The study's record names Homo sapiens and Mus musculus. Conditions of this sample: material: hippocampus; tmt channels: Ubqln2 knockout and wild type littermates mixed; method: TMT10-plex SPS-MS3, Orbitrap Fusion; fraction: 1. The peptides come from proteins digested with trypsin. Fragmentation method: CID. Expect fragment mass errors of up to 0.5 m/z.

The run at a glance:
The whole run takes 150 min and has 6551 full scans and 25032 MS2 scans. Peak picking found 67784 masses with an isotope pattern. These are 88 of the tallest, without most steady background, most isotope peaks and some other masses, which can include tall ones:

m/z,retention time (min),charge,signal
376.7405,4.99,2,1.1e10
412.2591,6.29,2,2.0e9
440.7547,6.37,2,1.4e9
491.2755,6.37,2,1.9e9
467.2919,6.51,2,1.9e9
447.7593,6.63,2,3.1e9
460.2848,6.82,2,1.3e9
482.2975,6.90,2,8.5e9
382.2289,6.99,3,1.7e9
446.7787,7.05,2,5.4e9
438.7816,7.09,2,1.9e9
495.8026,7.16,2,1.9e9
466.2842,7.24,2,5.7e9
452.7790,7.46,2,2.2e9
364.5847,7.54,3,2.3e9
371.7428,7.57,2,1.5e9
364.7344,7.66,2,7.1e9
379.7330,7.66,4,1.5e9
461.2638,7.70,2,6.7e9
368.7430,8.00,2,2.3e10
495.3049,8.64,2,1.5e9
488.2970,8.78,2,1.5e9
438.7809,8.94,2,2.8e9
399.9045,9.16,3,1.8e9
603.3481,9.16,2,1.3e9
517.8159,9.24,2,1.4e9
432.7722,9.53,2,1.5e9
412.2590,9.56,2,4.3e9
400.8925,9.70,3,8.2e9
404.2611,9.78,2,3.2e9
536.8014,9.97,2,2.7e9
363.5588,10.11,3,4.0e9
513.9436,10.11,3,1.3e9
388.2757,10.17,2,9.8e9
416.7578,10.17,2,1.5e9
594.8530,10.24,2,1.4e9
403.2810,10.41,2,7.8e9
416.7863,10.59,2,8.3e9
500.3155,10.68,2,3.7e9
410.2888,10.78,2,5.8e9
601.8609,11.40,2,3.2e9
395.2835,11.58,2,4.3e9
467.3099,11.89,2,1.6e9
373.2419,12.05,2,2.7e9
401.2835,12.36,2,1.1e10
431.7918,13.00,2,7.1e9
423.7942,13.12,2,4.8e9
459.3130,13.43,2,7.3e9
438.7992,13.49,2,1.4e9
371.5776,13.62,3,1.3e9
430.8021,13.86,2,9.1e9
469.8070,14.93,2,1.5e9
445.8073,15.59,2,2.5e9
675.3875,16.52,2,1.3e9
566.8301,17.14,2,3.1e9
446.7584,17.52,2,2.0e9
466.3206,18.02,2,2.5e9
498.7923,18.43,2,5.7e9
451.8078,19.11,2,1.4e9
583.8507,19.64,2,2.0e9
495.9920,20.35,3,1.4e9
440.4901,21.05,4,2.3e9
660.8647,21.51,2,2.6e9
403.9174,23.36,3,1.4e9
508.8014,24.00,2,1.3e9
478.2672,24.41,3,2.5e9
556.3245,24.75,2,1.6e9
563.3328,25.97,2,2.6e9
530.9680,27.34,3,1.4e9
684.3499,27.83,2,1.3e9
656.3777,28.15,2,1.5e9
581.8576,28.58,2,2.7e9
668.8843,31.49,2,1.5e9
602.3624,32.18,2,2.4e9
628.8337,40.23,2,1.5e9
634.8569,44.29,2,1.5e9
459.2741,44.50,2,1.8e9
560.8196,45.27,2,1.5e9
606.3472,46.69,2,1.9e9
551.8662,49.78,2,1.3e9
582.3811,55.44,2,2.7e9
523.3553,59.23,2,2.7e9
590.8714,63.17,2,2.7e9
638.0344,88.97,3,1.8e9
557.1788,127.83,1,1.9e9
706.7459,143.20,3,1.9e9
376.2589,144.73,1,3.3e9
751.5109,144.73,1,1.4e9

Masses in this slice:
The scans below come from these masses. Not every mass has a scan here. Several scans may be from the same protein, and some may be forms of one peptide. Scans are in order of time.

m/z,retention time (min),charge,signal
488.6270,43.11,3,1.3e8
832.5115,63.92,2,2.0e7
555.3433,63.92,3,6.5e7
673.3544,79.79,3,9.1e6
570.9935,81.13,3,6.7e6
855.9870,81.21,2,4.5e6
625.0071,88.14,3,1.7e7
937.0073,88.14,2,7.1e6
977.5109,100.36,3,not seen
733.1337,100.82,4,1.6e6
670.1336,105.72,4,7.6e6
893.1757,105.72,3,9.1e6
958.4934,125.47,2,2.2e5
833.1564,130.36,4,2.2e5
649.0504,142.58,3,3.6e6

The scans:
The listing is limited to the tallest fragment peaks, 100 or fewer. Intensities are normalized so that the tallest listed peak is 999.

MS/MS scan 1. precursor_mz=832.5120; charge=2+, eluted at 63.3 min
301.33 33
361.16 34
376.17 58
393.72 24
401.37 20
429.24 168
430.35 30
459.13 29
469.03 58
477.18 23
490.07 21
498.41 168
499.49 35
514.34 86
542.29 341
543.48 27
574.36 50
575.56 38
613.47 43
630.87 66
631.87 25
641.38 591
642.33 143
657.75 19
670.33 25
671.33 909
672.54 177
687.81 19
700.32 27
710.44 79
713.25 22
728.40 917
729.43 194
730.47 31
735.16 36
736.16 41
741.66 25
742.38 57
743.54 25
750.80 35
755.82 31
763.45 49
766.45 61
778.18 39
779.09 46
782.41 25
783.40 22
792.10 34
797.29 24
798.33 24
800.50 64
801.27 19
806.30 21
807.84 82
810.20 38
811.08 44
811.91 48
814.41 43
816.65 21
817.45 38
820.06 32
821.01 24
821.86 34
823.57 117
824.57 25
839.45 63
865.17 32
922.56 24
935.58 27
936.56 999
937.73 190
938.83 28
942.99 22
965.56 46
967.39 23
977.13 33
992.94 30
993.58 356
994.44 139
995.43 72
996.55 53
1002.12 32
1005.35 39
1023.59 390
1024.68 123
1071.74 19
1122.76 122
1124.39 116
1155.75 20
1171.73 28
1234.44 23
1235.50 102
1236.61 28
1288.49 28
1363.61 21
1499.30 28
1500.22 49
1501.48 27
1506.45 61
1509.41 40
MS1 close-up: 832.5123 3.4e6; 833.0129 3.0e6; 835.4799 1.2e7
Best hit: [+229.1629]-AQLVSPPAPPTK[+229.1629]
How sure: 99%
Not ruled out: none found
Protein: WAS/WASL-interacting protein family member 3 (Wipf3, P0C7L0)
Ions assigned: 301.33 -> b(1); 376.17 -> y(1); 401.37 -> a(2); 429.24 -> b(2); 430.35 -> b(2) isotope; 514.34 -> a(3); 542.29 -> b(3); 543.48 -> b(3) isotope; 574.36 -> y(3); 613.47 -> a(4); 641.38 -> b(4); 642.33 -> b(4) isotope; 671.33 -> y(4); 710.44 -> b(5)-H2O; 728.40 -> b(5); 729.43 -> b(5) isotope; 742.38 -> y(5); 743.54 -> y(5) isotope; 823.57 -> parent-H2O 2+; 839.45 -> y(6); 922.56 -> b(7); 936.56 -> y(7); 937.73 -> y(7) isotope; 965.56 -> a(8); 993.58 -> b(8); 994.44 -> b(8) isotope; 1023.59 -> y(8); 1024.68 -> y(8) isotope; 1122.76 -> y(9)

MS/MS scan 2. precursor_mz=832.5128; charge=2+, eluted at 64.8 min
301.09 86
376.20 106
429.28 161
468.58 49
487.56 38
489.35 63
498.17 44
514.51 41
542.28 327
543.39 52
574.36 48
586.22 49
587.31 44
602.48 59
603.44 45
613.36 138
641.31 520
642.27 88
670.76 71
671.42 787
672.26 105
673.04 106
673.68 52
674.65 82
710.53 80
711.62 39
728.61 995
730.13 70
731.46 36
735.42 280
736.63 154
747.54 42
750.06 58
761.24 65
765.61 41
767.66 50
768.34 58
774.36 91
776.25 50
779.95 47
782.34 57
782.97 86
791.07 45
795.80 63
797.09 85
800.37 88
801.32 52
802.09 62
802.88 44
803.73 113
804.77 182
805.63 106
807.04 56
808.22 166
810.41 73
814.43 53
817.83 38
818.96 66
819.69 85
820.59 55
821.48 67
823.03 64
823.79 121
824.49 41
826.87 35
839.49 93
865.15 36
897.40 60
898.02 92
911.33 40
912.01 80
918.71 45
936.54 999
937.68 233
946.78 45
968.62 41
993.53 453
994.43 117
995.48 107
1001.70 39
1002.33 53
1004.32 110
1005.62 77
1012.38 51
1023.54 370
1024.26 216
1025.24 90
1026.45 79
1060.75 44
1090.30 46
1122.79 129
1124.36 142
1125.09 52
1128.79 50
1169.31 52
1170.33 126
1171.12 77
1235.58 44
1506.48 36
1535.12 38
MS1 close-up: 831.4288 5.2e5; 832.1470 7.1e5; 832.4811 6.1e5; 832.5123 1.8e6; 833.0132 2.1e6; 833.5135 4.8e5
The same precursor as scan 1, but 2 min later. The peaks in common include that scan's b(8), y(1), y(3), y(4), y(6), y(7), y(8) and y(9).
Best hit: [+229.1629]-AQLVSPPAPPTK[+229.1629]
How sure: 99%
Not ruled out: none found
Protein: WAS/WASL-interacting protein family member 3 (Wipf3, P0C7L0)
Ions assigned: 301.09 -> b(1); 376.20 -> y(1); 429.28 -> b(2); 542.28 -> b(3); 543.39 -> b(3) isotope; 574.36 -> y(3); 613.36 -> a(4); 641.31 -> b(4); 642.27 -> b(4) isotope; 671.42 -> y(4); 672.26 -> y(4) isotope; 710.53 -> b(5)-H2O; 711.62 -> b(5)-H2O isotope; 728.61 -> b(5); 821.48 -> y(6)-H2O; 823.79 -> parent-H2O 2+; 839.49 -> y(6); 936.54 -> y(7); 937.68 -> y(7) isotope; 993.53 -> b(8); 994.43 -> b(8) isotope; 1005.62 -> y(8)-H2O; 1023.54 -> y(8); 1122.79 -> y(9)

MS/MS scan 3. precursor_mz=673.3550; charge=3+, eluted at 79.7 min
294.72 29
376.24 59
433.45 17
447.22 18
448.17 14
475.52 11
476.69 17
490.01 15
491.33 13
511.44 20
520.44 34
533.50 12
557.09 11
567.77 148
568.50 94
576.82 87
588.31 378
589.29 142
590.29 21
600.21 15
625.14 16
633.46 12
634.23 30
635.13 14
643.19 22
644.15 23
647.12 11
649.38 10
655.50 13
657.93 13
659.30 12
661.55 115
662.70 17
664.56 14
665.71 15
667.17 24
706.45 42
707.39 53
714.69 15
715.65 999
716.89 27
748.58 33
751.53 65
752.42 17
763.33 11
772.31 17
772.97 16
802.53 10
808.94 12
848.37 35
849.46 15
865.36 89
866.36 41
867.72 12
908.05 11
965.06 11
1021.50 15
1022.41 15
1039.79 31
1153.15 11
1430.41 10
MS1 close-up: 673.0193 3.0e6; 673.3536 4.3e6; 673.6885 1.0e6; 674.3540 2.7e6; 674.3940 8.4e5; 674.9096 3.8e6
Best hit: [+229.1629]-MATFGSAGSINYPDK[+229.1629] as its M+1 isotope
How sure: 98%
Not ruled out: none found
Protein: SLIT-ROBO Rho GTPase-activating protein 3 (SRGAP3, O43295, Homo sapiens)
Ions assigned: 294.72 -> y(3) 2+; 376.24 -> y(1); 511.44 -> b(9)-H2O 2+; 520.44 -> b(9) 2+; 567.77 -> b(10)-H2O 2+; 576.82 -> b(10) 2+; 588.31 -> y(3); 589.29 -> y(3) isotope; 634.23 -> b(11) 2+; 667.17 -> parent-H2O 3+; 706.45 -> b(12)-H2O 2+; 715.65 -> b(12) 2+; 751.53 -> y(4); 752.42 -> y(4) isotope; 848.37 -> y(5)-NH3; 849.46 -> y(5)-NH3 isotope; 865.36 -> y(5); 866.36 -> y(5) isotope

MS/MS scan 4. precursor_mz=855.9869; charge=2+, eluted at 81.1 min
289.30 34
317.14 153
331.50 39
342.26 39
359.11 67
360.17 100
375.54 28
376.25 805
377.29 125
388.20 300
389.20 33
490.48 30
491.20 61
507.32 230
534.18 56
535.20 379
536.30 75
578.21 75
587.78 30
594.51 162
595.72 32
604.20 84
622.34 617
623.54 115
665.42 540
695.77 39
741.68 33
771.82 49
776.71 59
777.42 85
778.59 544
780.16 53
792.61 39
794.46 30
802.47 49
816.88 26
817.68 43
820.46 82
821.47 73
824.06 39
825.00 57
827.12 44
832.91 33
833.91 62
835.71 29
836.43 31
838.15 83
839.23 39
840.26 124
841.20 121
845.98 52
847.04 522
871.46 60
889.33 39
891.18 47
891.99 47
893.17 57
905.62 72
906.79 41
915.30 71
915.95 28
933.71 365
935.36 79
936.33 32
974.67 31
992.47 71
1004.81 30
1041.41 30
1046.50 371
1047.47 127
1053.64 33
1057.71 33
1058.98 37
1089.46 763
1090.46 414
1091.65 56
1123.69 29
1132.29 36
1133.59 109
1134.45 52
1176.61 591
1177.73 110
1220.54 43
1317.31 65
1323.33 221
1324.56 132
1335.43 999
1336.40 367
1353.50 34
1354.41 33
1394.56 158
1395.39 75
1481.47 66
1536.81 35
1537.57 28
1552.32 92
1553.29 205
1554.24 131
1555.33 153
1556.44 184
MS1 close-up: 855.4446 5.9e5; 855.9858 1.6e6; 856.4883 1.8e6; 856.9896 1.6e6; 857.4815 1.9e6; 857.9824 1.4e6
Best hit: [+229.1629]-SAFSPTILSSDK[+229.1629]
How sure: 99%
Not ruled out: none found
Protein: Kinesin-like protein KIF21A (Kif21a, Q9QXL2)
Ions assigned: 289.30 -> a(1); 317.14 -> b(1); 359.11 -> y(1)-NH3; 360.17 -> a(2); 376.25 -> y(1); 377.29 -> y(1) isotope; 388.20 -> b(2); 389.20 -> b(2) isotope; 491.20 -> y(2); 507.32 -> a(3); 535.20 -> b(3); 536.30 -> b(3) isotope; 578.21 -> y(3); 604.20 -> b(4)-H2O; 622.34 -> b(4); 665.42 -> y(4); 778.59 -> y(5); 802.47 -> b(6)-H2O; 820.46 -> b(6); 847.04 -> parent-H2O 2+; 933.71 -> b(7); 974.67 -> y(7)-H2O; 992.47 -> y(7); 1046.50 -> b(8); 1047.47 -> b(8) isotope; 1089.46 -> y(8); 1090.46 -> y(8) isotope; 1133.59 -> b(9); 1134.45 -> b(9) isotope; 1176.61 -> y(9); 1177.73 -> y(9) isotope; 1220.54 -> b(10); 1335.43 -> b(11); 1336.40 -> b(11) isotope; 1394.56 -> y(11); 1395.39 -> y(11) isotope

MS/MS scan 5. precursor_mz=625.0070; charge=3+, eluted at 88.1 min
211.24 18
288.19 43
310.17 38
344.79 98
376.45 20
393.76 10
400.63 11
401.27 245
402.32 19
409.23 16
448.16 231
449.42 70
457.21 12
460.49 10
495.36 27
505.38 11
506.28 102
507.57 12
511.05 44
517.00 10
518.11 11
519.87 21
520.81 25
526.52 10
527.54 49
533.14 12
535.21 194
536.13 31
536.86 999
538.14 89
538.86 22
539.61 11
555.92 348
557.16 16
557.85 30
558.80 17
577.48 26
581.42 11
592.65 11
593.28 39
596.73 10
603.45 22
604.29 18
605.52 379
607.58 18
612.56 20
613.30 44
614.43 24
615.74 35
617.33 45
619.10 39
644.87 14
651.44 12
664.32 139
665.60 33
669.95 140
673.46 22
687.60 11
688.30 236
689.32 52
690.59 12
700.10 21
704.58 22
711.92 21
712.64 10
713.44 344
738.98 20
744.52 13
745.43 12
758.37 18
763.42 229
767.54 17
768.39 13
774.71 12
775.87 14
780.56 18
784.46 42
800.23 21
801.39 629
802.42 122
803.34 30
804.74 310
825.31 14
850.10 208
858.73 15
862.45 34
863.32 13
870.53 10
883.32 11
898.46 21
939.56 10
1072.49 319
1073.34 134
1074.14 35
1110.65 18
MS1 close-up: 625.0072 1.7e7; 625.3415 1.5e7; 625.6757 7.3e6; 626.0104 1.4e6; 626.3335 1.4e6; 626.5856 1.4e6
Best hit: [+229.1629]-DSGQAIPLVVESC[+57.0215]IR
How sure: 99%
Not ruled out: none found
Protein: SLIT-ROBO Rho GTPase-activating protein 3 (SRGAP3, O43295, Homo sapiens)
Ions assigned: 288.19 -> y(2); 344.79 -> b(5) 2+; 401.27 -> b(6) 2+; 448.16 -> y(3); 506.28 -> b(8) 2+; 535.21 -> y(4); 536.13 -> y(4) isotope; 536.86 -> y(9) 2+; 555.92 -> b(9) 2+; 593.28 -> y(10) 2+; 605.52 -> b(10) 2+; 617.33 -> b(4); 664.32 -> y(5); 669.95 -> b(11) 2+; 688.30 -> b(5); 689.32 -> b(5) isotope; 713.44 -> b(12) 2+; 763.42 -> y(6); 801.39 -> b(6); 802.42 -> b(6) isotope; 850.10 -> b(14) 2+; 862.45 -> y(7); 863.32 -> y(7) isotope; 898.46 -> b(7); 1072.49 -> y(9); 1073.34 -> y(9) isotope

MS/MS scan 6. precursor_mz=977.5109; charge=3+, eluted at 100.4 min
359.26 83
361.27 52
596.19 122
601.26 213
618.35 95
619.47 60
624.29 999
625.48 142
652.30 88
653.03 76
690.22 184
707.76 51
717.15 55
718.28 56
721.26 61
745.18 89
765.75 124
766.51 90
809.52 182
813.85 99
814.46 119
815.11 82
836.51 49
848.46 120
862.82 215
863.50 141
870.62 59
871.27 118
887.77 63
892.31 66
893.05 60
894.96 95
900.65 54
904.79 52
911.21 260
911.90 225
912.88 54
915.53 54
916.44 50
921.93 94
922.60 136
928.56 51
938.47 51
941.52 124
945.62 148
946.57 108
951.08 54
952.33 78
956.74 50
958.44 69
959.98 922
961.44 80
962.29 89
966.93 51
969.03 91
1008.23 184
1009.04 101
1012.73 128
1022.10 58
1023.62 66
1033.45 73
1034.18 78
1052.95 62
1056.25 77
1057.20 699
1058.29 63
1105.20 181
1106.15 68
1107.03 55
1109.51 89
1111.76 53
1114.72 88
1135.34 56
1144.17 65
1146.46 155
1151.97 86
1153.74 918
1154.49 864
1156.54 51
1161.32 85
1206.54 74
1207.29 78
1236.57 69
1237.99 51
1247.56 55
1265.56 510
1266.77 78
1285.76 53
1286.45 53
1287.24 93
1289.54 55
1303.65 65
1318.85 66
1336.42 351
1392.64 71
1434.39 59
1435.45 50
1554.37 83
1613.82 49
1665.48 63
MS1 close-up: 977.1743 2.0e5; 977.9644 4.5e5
Best hit: [+229.1629]-EPPAPPPPPPPPPPPPLPTYASC[+57.0215]SSR as its M+1 isotope
How sure: 99%
Not ruled out: none found
Protein: WAS/WASL-interacting protein family member 3 (Wipf3, P0C7L0)
Ions assigned: 359.26 -> b(1); 596.19 -> y(5); 624.29 -> b(4); 625.48 -> b(4) isotope; 721.26 -> b(5); 765.75 -> y(14) 2+; 813.85 -> y(15) 2+; 862.82 -> y(16) 2+; 894.96 -> b(16) 2+; 911.21 -> y(17) 2+; 915.53 -> b(7); 1008.23 -> y(19) 2+; 1012.73 -> b(8); 1105.20 -> y(21) 2+; 1109.51 -> b(9); 1153.74 -> y(22) 2+; 1206.54 -> b(10); 1285.76 -> b(11)-H2O; 1303.65 -> b(11)

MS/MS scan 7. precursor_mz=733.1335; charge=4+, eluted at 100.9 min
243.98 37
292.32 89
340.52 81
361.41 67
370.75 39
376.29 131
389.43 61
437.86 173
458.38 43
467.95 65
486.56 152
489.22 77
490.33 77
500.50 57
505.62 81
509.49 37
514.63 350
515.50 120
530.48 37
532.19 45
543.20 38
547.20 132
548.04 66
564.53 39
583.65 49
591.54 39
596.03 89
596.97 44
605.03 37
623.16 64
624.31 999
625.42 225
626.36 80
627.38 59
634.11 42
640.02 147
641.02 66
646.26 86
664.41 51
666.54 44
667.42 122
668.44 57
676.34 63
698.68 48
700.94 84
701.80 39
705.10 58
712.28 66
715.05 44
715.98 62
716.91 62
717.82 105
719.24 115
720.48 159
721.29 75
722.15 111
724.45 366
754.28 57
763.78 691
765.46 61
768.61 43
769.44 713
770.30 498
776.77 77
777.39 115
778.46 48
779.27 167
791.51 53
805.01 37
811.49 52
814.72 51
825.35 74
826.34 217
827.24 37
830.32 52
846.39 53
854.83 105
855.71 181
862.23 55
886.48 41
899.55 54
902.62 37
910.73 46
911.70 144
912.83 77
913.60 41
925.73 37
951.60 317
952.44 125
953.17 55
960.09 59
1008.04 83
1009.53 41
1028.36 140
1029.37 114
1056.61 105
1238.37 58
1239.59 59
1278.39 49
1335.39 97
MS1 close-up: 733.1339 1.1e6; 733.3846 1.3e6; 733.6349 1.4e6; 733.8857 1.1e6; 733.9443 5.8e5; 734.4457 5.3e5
Best hit: [+229.1629]-EPPAPPPPPPPPPPPPLPTYASC[+57.0215]SSR
How sure: 99%
Not ruled out: none found
Protein: WAS/WASL-interacting protein family member 3 (Wipf3, P0C7L0)
Ions assigned: 514.63 -> y(9) 2+; 596.03 -> y(5); 596.97 -> y(5) isotope; 624.31 -> b(4); 625.42 -> b(4) isotope; 667.42 -> y(6); 765.46 -> y(14) 2+; 830.32 -> y(7); 951.60 -> b(17) 2+; 1008.04 -> y(19) 2+; 1028.36 -> y(9); 1029.37 -> y(9) isotope; 1056.61 -> y(20) 2+

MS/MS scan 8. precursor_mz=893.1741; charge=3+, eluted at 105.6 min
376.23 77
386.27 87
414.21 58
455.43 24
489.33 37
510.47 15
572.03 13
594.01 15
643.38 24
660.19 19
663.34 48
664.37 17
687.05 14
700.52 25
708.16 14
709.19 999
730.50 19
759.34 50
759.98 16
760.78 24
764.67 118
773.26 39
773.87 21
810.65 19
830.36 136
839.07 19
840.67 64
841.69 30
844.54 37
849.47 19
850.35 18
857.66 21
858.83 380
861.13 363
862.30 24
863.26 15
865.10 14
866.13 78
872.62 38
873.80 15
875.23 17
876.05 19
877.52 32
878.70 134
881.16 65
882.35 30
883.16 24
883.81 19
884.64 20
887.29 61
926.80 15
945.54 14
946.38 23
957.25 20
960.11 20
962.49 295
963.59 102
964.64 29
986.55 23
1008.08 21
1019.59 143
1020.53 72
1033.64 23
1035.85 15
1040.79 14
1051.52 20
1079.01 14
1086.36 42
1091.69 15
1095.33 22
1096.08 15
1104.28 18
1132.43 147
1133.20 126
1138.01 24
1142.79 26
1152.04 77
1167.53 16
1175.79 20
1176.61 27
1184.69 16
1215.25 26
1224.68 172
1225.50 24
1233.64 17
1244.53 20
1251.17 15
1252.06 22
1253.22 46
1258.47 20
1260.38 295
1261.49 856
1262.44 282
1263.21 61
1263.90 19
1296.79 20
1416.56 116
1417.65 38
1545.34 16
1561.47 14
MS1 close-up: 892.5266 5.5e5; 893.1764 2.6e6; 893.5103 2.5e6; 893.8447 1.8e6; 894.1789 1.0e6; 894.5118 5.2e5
Best hit: [+229.1629]-PSPTFMELEPK[+229.1629]PTTSSIK[+229.1629]
How sure: 99%
Not ruled out: none found
Protein: 480-kDa ankyrinG (Ank3, W6PPR4)
Ions assigned: 376.23 -> y(1); 386.27 -> a(2); 414.21 -> b(2); 489.33 -> y(2); 663.34 -> y(4); 664.37 -> y(4) isotope; 709.19 -> y(9) 2+; 759.34 -> b(5); 764.67 -> y(10)-H2O 2+ or y(5); 830.36 -> y(11) 2+; 858.83 -> b(11) 2+; 887.29 -> parent-H2O 3+; 962.49 -> y(7); 963.59 -> y(7) isotope; 1008.08 -> b(14) 2+; 1019.59 -> b(7); 1020.53 -> b(7) isotope; 1033.64 -> y(14) 2+; 1051.52 -> b(15) 2+; 1132.43 -> b(8); 1261.49 -> b(9); 1262.44 -> b(9) isotope; 1416.56 -> y(9); 1417.65 -> y(9) isotope

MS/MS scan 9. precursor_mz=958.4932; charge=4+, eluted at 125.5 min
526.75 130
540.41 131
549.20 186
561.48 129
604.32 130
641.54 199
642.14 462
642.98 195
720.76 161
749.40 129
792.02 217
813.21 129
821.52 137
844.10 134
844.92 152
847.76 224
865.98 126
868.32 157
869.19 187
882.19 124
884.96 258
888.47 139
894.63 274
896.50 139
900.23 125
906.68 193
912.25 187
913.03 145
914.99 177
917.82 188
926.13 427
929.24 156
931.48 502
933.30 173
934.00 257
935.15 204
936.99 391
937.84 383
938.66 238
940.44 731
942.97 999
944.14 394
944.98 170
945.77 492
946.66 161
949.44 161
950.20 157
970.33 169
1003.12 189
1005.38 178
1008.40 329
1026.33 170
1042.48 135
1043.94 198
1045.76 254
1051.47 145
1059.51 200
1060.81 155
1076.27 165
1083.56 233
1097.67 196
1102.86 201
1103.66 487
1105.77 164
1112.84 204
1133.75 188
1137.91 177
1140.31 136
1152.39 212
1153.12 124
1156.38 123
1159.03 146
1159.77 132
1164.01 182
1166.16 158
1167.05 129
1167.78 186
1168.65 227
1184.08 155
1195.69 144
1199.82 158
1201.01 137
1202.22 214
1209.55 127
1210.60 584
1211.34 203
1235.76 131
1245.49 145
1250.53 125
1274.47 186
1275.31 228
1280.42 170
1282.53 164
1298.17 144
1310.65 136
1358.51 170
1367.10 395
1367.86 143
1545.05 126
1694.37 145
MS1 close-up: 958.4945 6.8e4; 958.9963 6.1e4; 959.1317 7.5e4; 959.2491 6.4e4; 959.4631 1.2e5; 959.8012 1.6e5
Best hit: [+229.1629]-VLVTNGANVNAQSQNGFTPLYM[+15.9949]AAQENHLEVVR as its M+1 isotope
How sure: 40%
Not ruled out: [+229.1629]-VLVTNGANVNAQSQNGFTPLYMAAQENH[+15.9949]LEVVR as its M+1 isotope 5%; something else 55%
The peaks do not settle the modification site.
Protein: 480-kDa ankyrinG (Ank3, W6PPR4), if the peptide is right
Ions assigned, assuming the first: 642.14 -> b(11) 2+ or b(4); 1097.67 -> b(9); 1209.55 -> b(21) 2+; 1210.60 -> y(21) 2+; 1367.10 -> y(24) 2+

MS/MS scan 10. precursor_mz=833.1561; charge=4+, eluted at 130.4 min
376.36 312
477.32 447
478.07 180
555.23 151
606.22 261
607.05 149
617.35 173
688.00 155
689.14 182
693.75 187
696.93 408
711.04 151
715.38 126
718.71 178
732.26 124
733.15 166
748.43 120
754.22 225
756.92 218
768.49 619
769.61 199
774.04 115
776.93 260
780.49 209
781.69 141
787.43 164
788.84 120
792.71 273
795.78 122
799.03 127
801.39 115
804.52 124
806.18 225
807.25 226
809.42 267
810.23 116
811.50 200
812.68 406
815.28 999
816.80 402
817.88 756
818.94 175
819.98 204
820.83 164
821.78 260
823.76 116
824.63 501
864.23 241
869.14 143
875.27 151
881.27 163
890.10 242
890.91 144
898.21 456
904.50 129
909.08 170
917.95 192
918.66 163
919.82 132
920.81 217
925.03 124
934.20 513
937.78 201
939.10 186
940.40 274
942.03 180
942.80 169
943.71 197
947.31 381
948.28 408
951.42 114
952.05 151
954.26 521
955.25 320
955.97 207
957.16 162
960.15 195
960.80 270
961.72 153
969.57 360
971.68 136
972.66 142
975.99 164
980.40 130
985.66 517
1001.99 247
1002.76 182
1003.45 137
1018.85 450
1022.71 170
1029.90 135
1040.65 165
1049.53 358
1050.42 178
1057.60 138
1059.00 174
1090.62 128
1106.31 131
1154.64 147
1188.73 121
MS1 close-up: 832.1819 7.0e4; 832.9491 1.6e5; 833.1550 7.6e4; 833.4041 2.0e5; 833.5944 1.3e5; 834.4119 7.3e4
Best hit: [+229.1629]-AM[+15.9949]PDFFPEQQVEDSAC[+57.0215]PITSDLETK[+229.1629]
How sure: 90%
Not ruled out: none found
Protein: 480-kDa ankyrinG (Ank3, W6PPR4)
Ions assigned: 376.36 -> y(1); 477.32 -> y(2); 606.22 -> y(3); 696.93 -> y(10) 2+; 807.25 -> b(5); 898.21 -> y(14) 2+; 934.20 -> b(14) 2+; 947.31 -> y(15) 2+; 954.26 -> b(6); 955.25 -> b(6) isotope; 969.57 -> b(15) 2+; 1049.53 -> b(16) 2+; 1154.64 -> b(18) 2+; 1188.73 -> y(19) 2+

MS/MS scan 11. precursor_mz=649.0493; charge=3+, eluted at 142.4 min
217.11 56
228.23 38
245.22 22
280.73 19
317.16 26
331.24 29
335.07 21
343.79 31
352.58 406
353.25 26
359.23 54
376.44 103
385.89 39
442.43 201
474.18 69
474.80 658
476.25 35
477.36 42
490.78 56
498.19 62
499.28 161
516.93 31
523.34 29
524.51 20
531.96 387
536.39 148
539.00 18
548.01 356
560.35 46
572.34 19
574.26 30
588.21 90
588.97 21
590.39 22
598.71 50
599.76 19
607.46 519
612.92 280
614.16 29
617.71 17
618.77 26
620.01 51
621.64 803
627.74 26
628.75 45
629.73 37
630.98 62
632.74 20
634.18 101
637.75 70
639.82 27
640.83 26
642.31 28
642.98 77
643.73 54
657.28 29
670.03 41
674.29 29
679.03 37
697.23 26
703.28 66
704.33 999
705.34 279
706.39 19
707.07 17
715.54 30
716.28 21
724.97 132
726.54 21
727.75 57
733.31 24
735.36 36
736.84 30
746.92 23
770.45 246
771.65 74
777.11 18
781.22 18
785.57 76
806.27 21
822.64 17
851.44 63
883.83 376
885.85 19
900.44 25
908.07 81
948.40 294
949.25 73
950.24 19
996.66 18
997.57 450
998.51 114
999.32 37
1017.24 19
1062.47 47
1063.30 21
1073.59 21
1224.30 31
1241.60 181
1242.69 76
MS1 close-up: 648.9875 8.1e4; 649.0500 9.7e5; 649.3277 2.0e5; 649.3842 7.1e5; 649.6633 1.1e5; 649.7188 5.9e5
Best hit: [+229.1629]-IGSIGIINPFPAC[+57.0215]K[+229.1629]
How sure: 99%
Not ruled out: none found
Protein: a variant or close relative of Kinesin-like protein KIF21A (Kif21a, Q9QXL2)
Ions assigned: 352.58 -> y(4) 2+; 376.44 -> y(1); 442.43 -> b(7) 2+; 474.80 -> y(6) 2+; 499.28 -> b(8) 2+; 531.96 -> y(7) 2+; 536.39 -> y(2); 548.01 -> b(9) 2+; 588.21 -> y(8) 2+; 607.46 -> y(3); 621.64 -> b(10) 2+; 657.28 -> b(5); 704.33 -> y(4); 770.45 -> b(6); 771.65 -> b(6) isotope; 851.44 -> y(5); 948.40 -> y(6); 949.25 -> y(6) isotope; 997.57 -> b(8); 998.51 -> b(8) isotope; 1062.47 -> y(7); 1063.30 -> y(7) isotope; 1241.60 -> b(10); 1242.69 -> b(10) isotope

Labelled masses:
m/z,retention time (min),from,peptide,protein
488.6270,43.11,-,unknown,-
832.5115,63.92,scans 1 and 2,[+229.1629]-AQLVSPPAPPTK[+229.1629],Wipf3
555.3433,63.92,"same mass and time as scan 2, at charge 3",[+229.1629]-AQLVSPPAPPTK[+229.1629],Wipf3
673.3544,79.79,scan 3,[+229.1629]-MATFGSAGSINYPDK[+229.1629] as its M+1 isotope,SRGAP3
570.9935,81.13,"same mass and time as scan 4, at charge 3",[+229.1629]-SAFSPTILSSDK[+229.1629],Kif21a
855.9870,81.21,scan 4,[+229.1629]-SAFSPTILSSDK[+229.1629],Kif21a
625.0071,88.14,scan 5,[+229.1629]-DSGQAIPLVVESC[+57.0215]IR,SRGAP3
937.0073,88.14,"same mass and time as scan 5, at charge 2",[+229.1629]-DSGQAIPLVVESC[+57.0215]IR,SRGAP3
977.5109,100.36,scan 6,[+229.1629]-EPPAPPPPPPPPPPPPLPTYASC[+57.0215]SSR as its M+1 isotope,Wipf3
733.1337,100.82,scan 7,[+229.1629]-EPPAPPPPPPPPPPPPLPTYASC[+57.0215]SSR,Wipf3
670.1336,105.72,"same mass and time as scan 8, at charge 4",[+229.1629]-PSPTFMELEPK[+229.1629]PTTSSIK[+229.1629],Ank3
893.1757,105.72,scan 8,[+229.1629]-PSPTFMELEPK[+229.1629]PTTSSIK[+229.1629],Ank3
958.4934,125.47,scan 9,[+229.1629]-VLVTNGANVNAQSQNGFTPLYM[+15.9949]AAQENHLEVVR as its M+1 isotope (only a guess),"Ank3, if the peptide is right"
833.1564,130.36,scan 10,[+229.1629]-AM[+15.9949]PDFFPEQQVEDSAC[+57.0215]PITSDLETK[+229.1629],Ank3
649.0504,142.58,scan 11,[+229.1629]-IGSIGIINPFPAC[+57.0215]K[+229.1629],a variant or close relative of Kif21a

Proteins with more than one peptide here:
- Scans 1, 2, 6 and 7: 2 peptides of WAS/WASL-interacting protein family member 3 (Wipf3, P0C7L0). These scans cover residues 207-218 and 295-320 of its 485 residues.
- Scans 3 and 5: 2 peptides of SLIT-ROBO Rho GTPase-activating protein 3 (SRGAP3, O43295, Homo sapiens). These scans cover residues 514-528 and 914-928 of its 1099 residues.
- Scans 4 and 11: 2 peptides of Kinesin-like protein KIF21A (Kif21a, Q9QXL2) or of its close relatives.
- Scans 8 and 10: 2 peptides of 480-kDa ankyrinG (Ank3, W6PPR4). These scans cover residues 2186-2203 and 2809-2833 of its 4332 residues. Scan 9 may belong here too.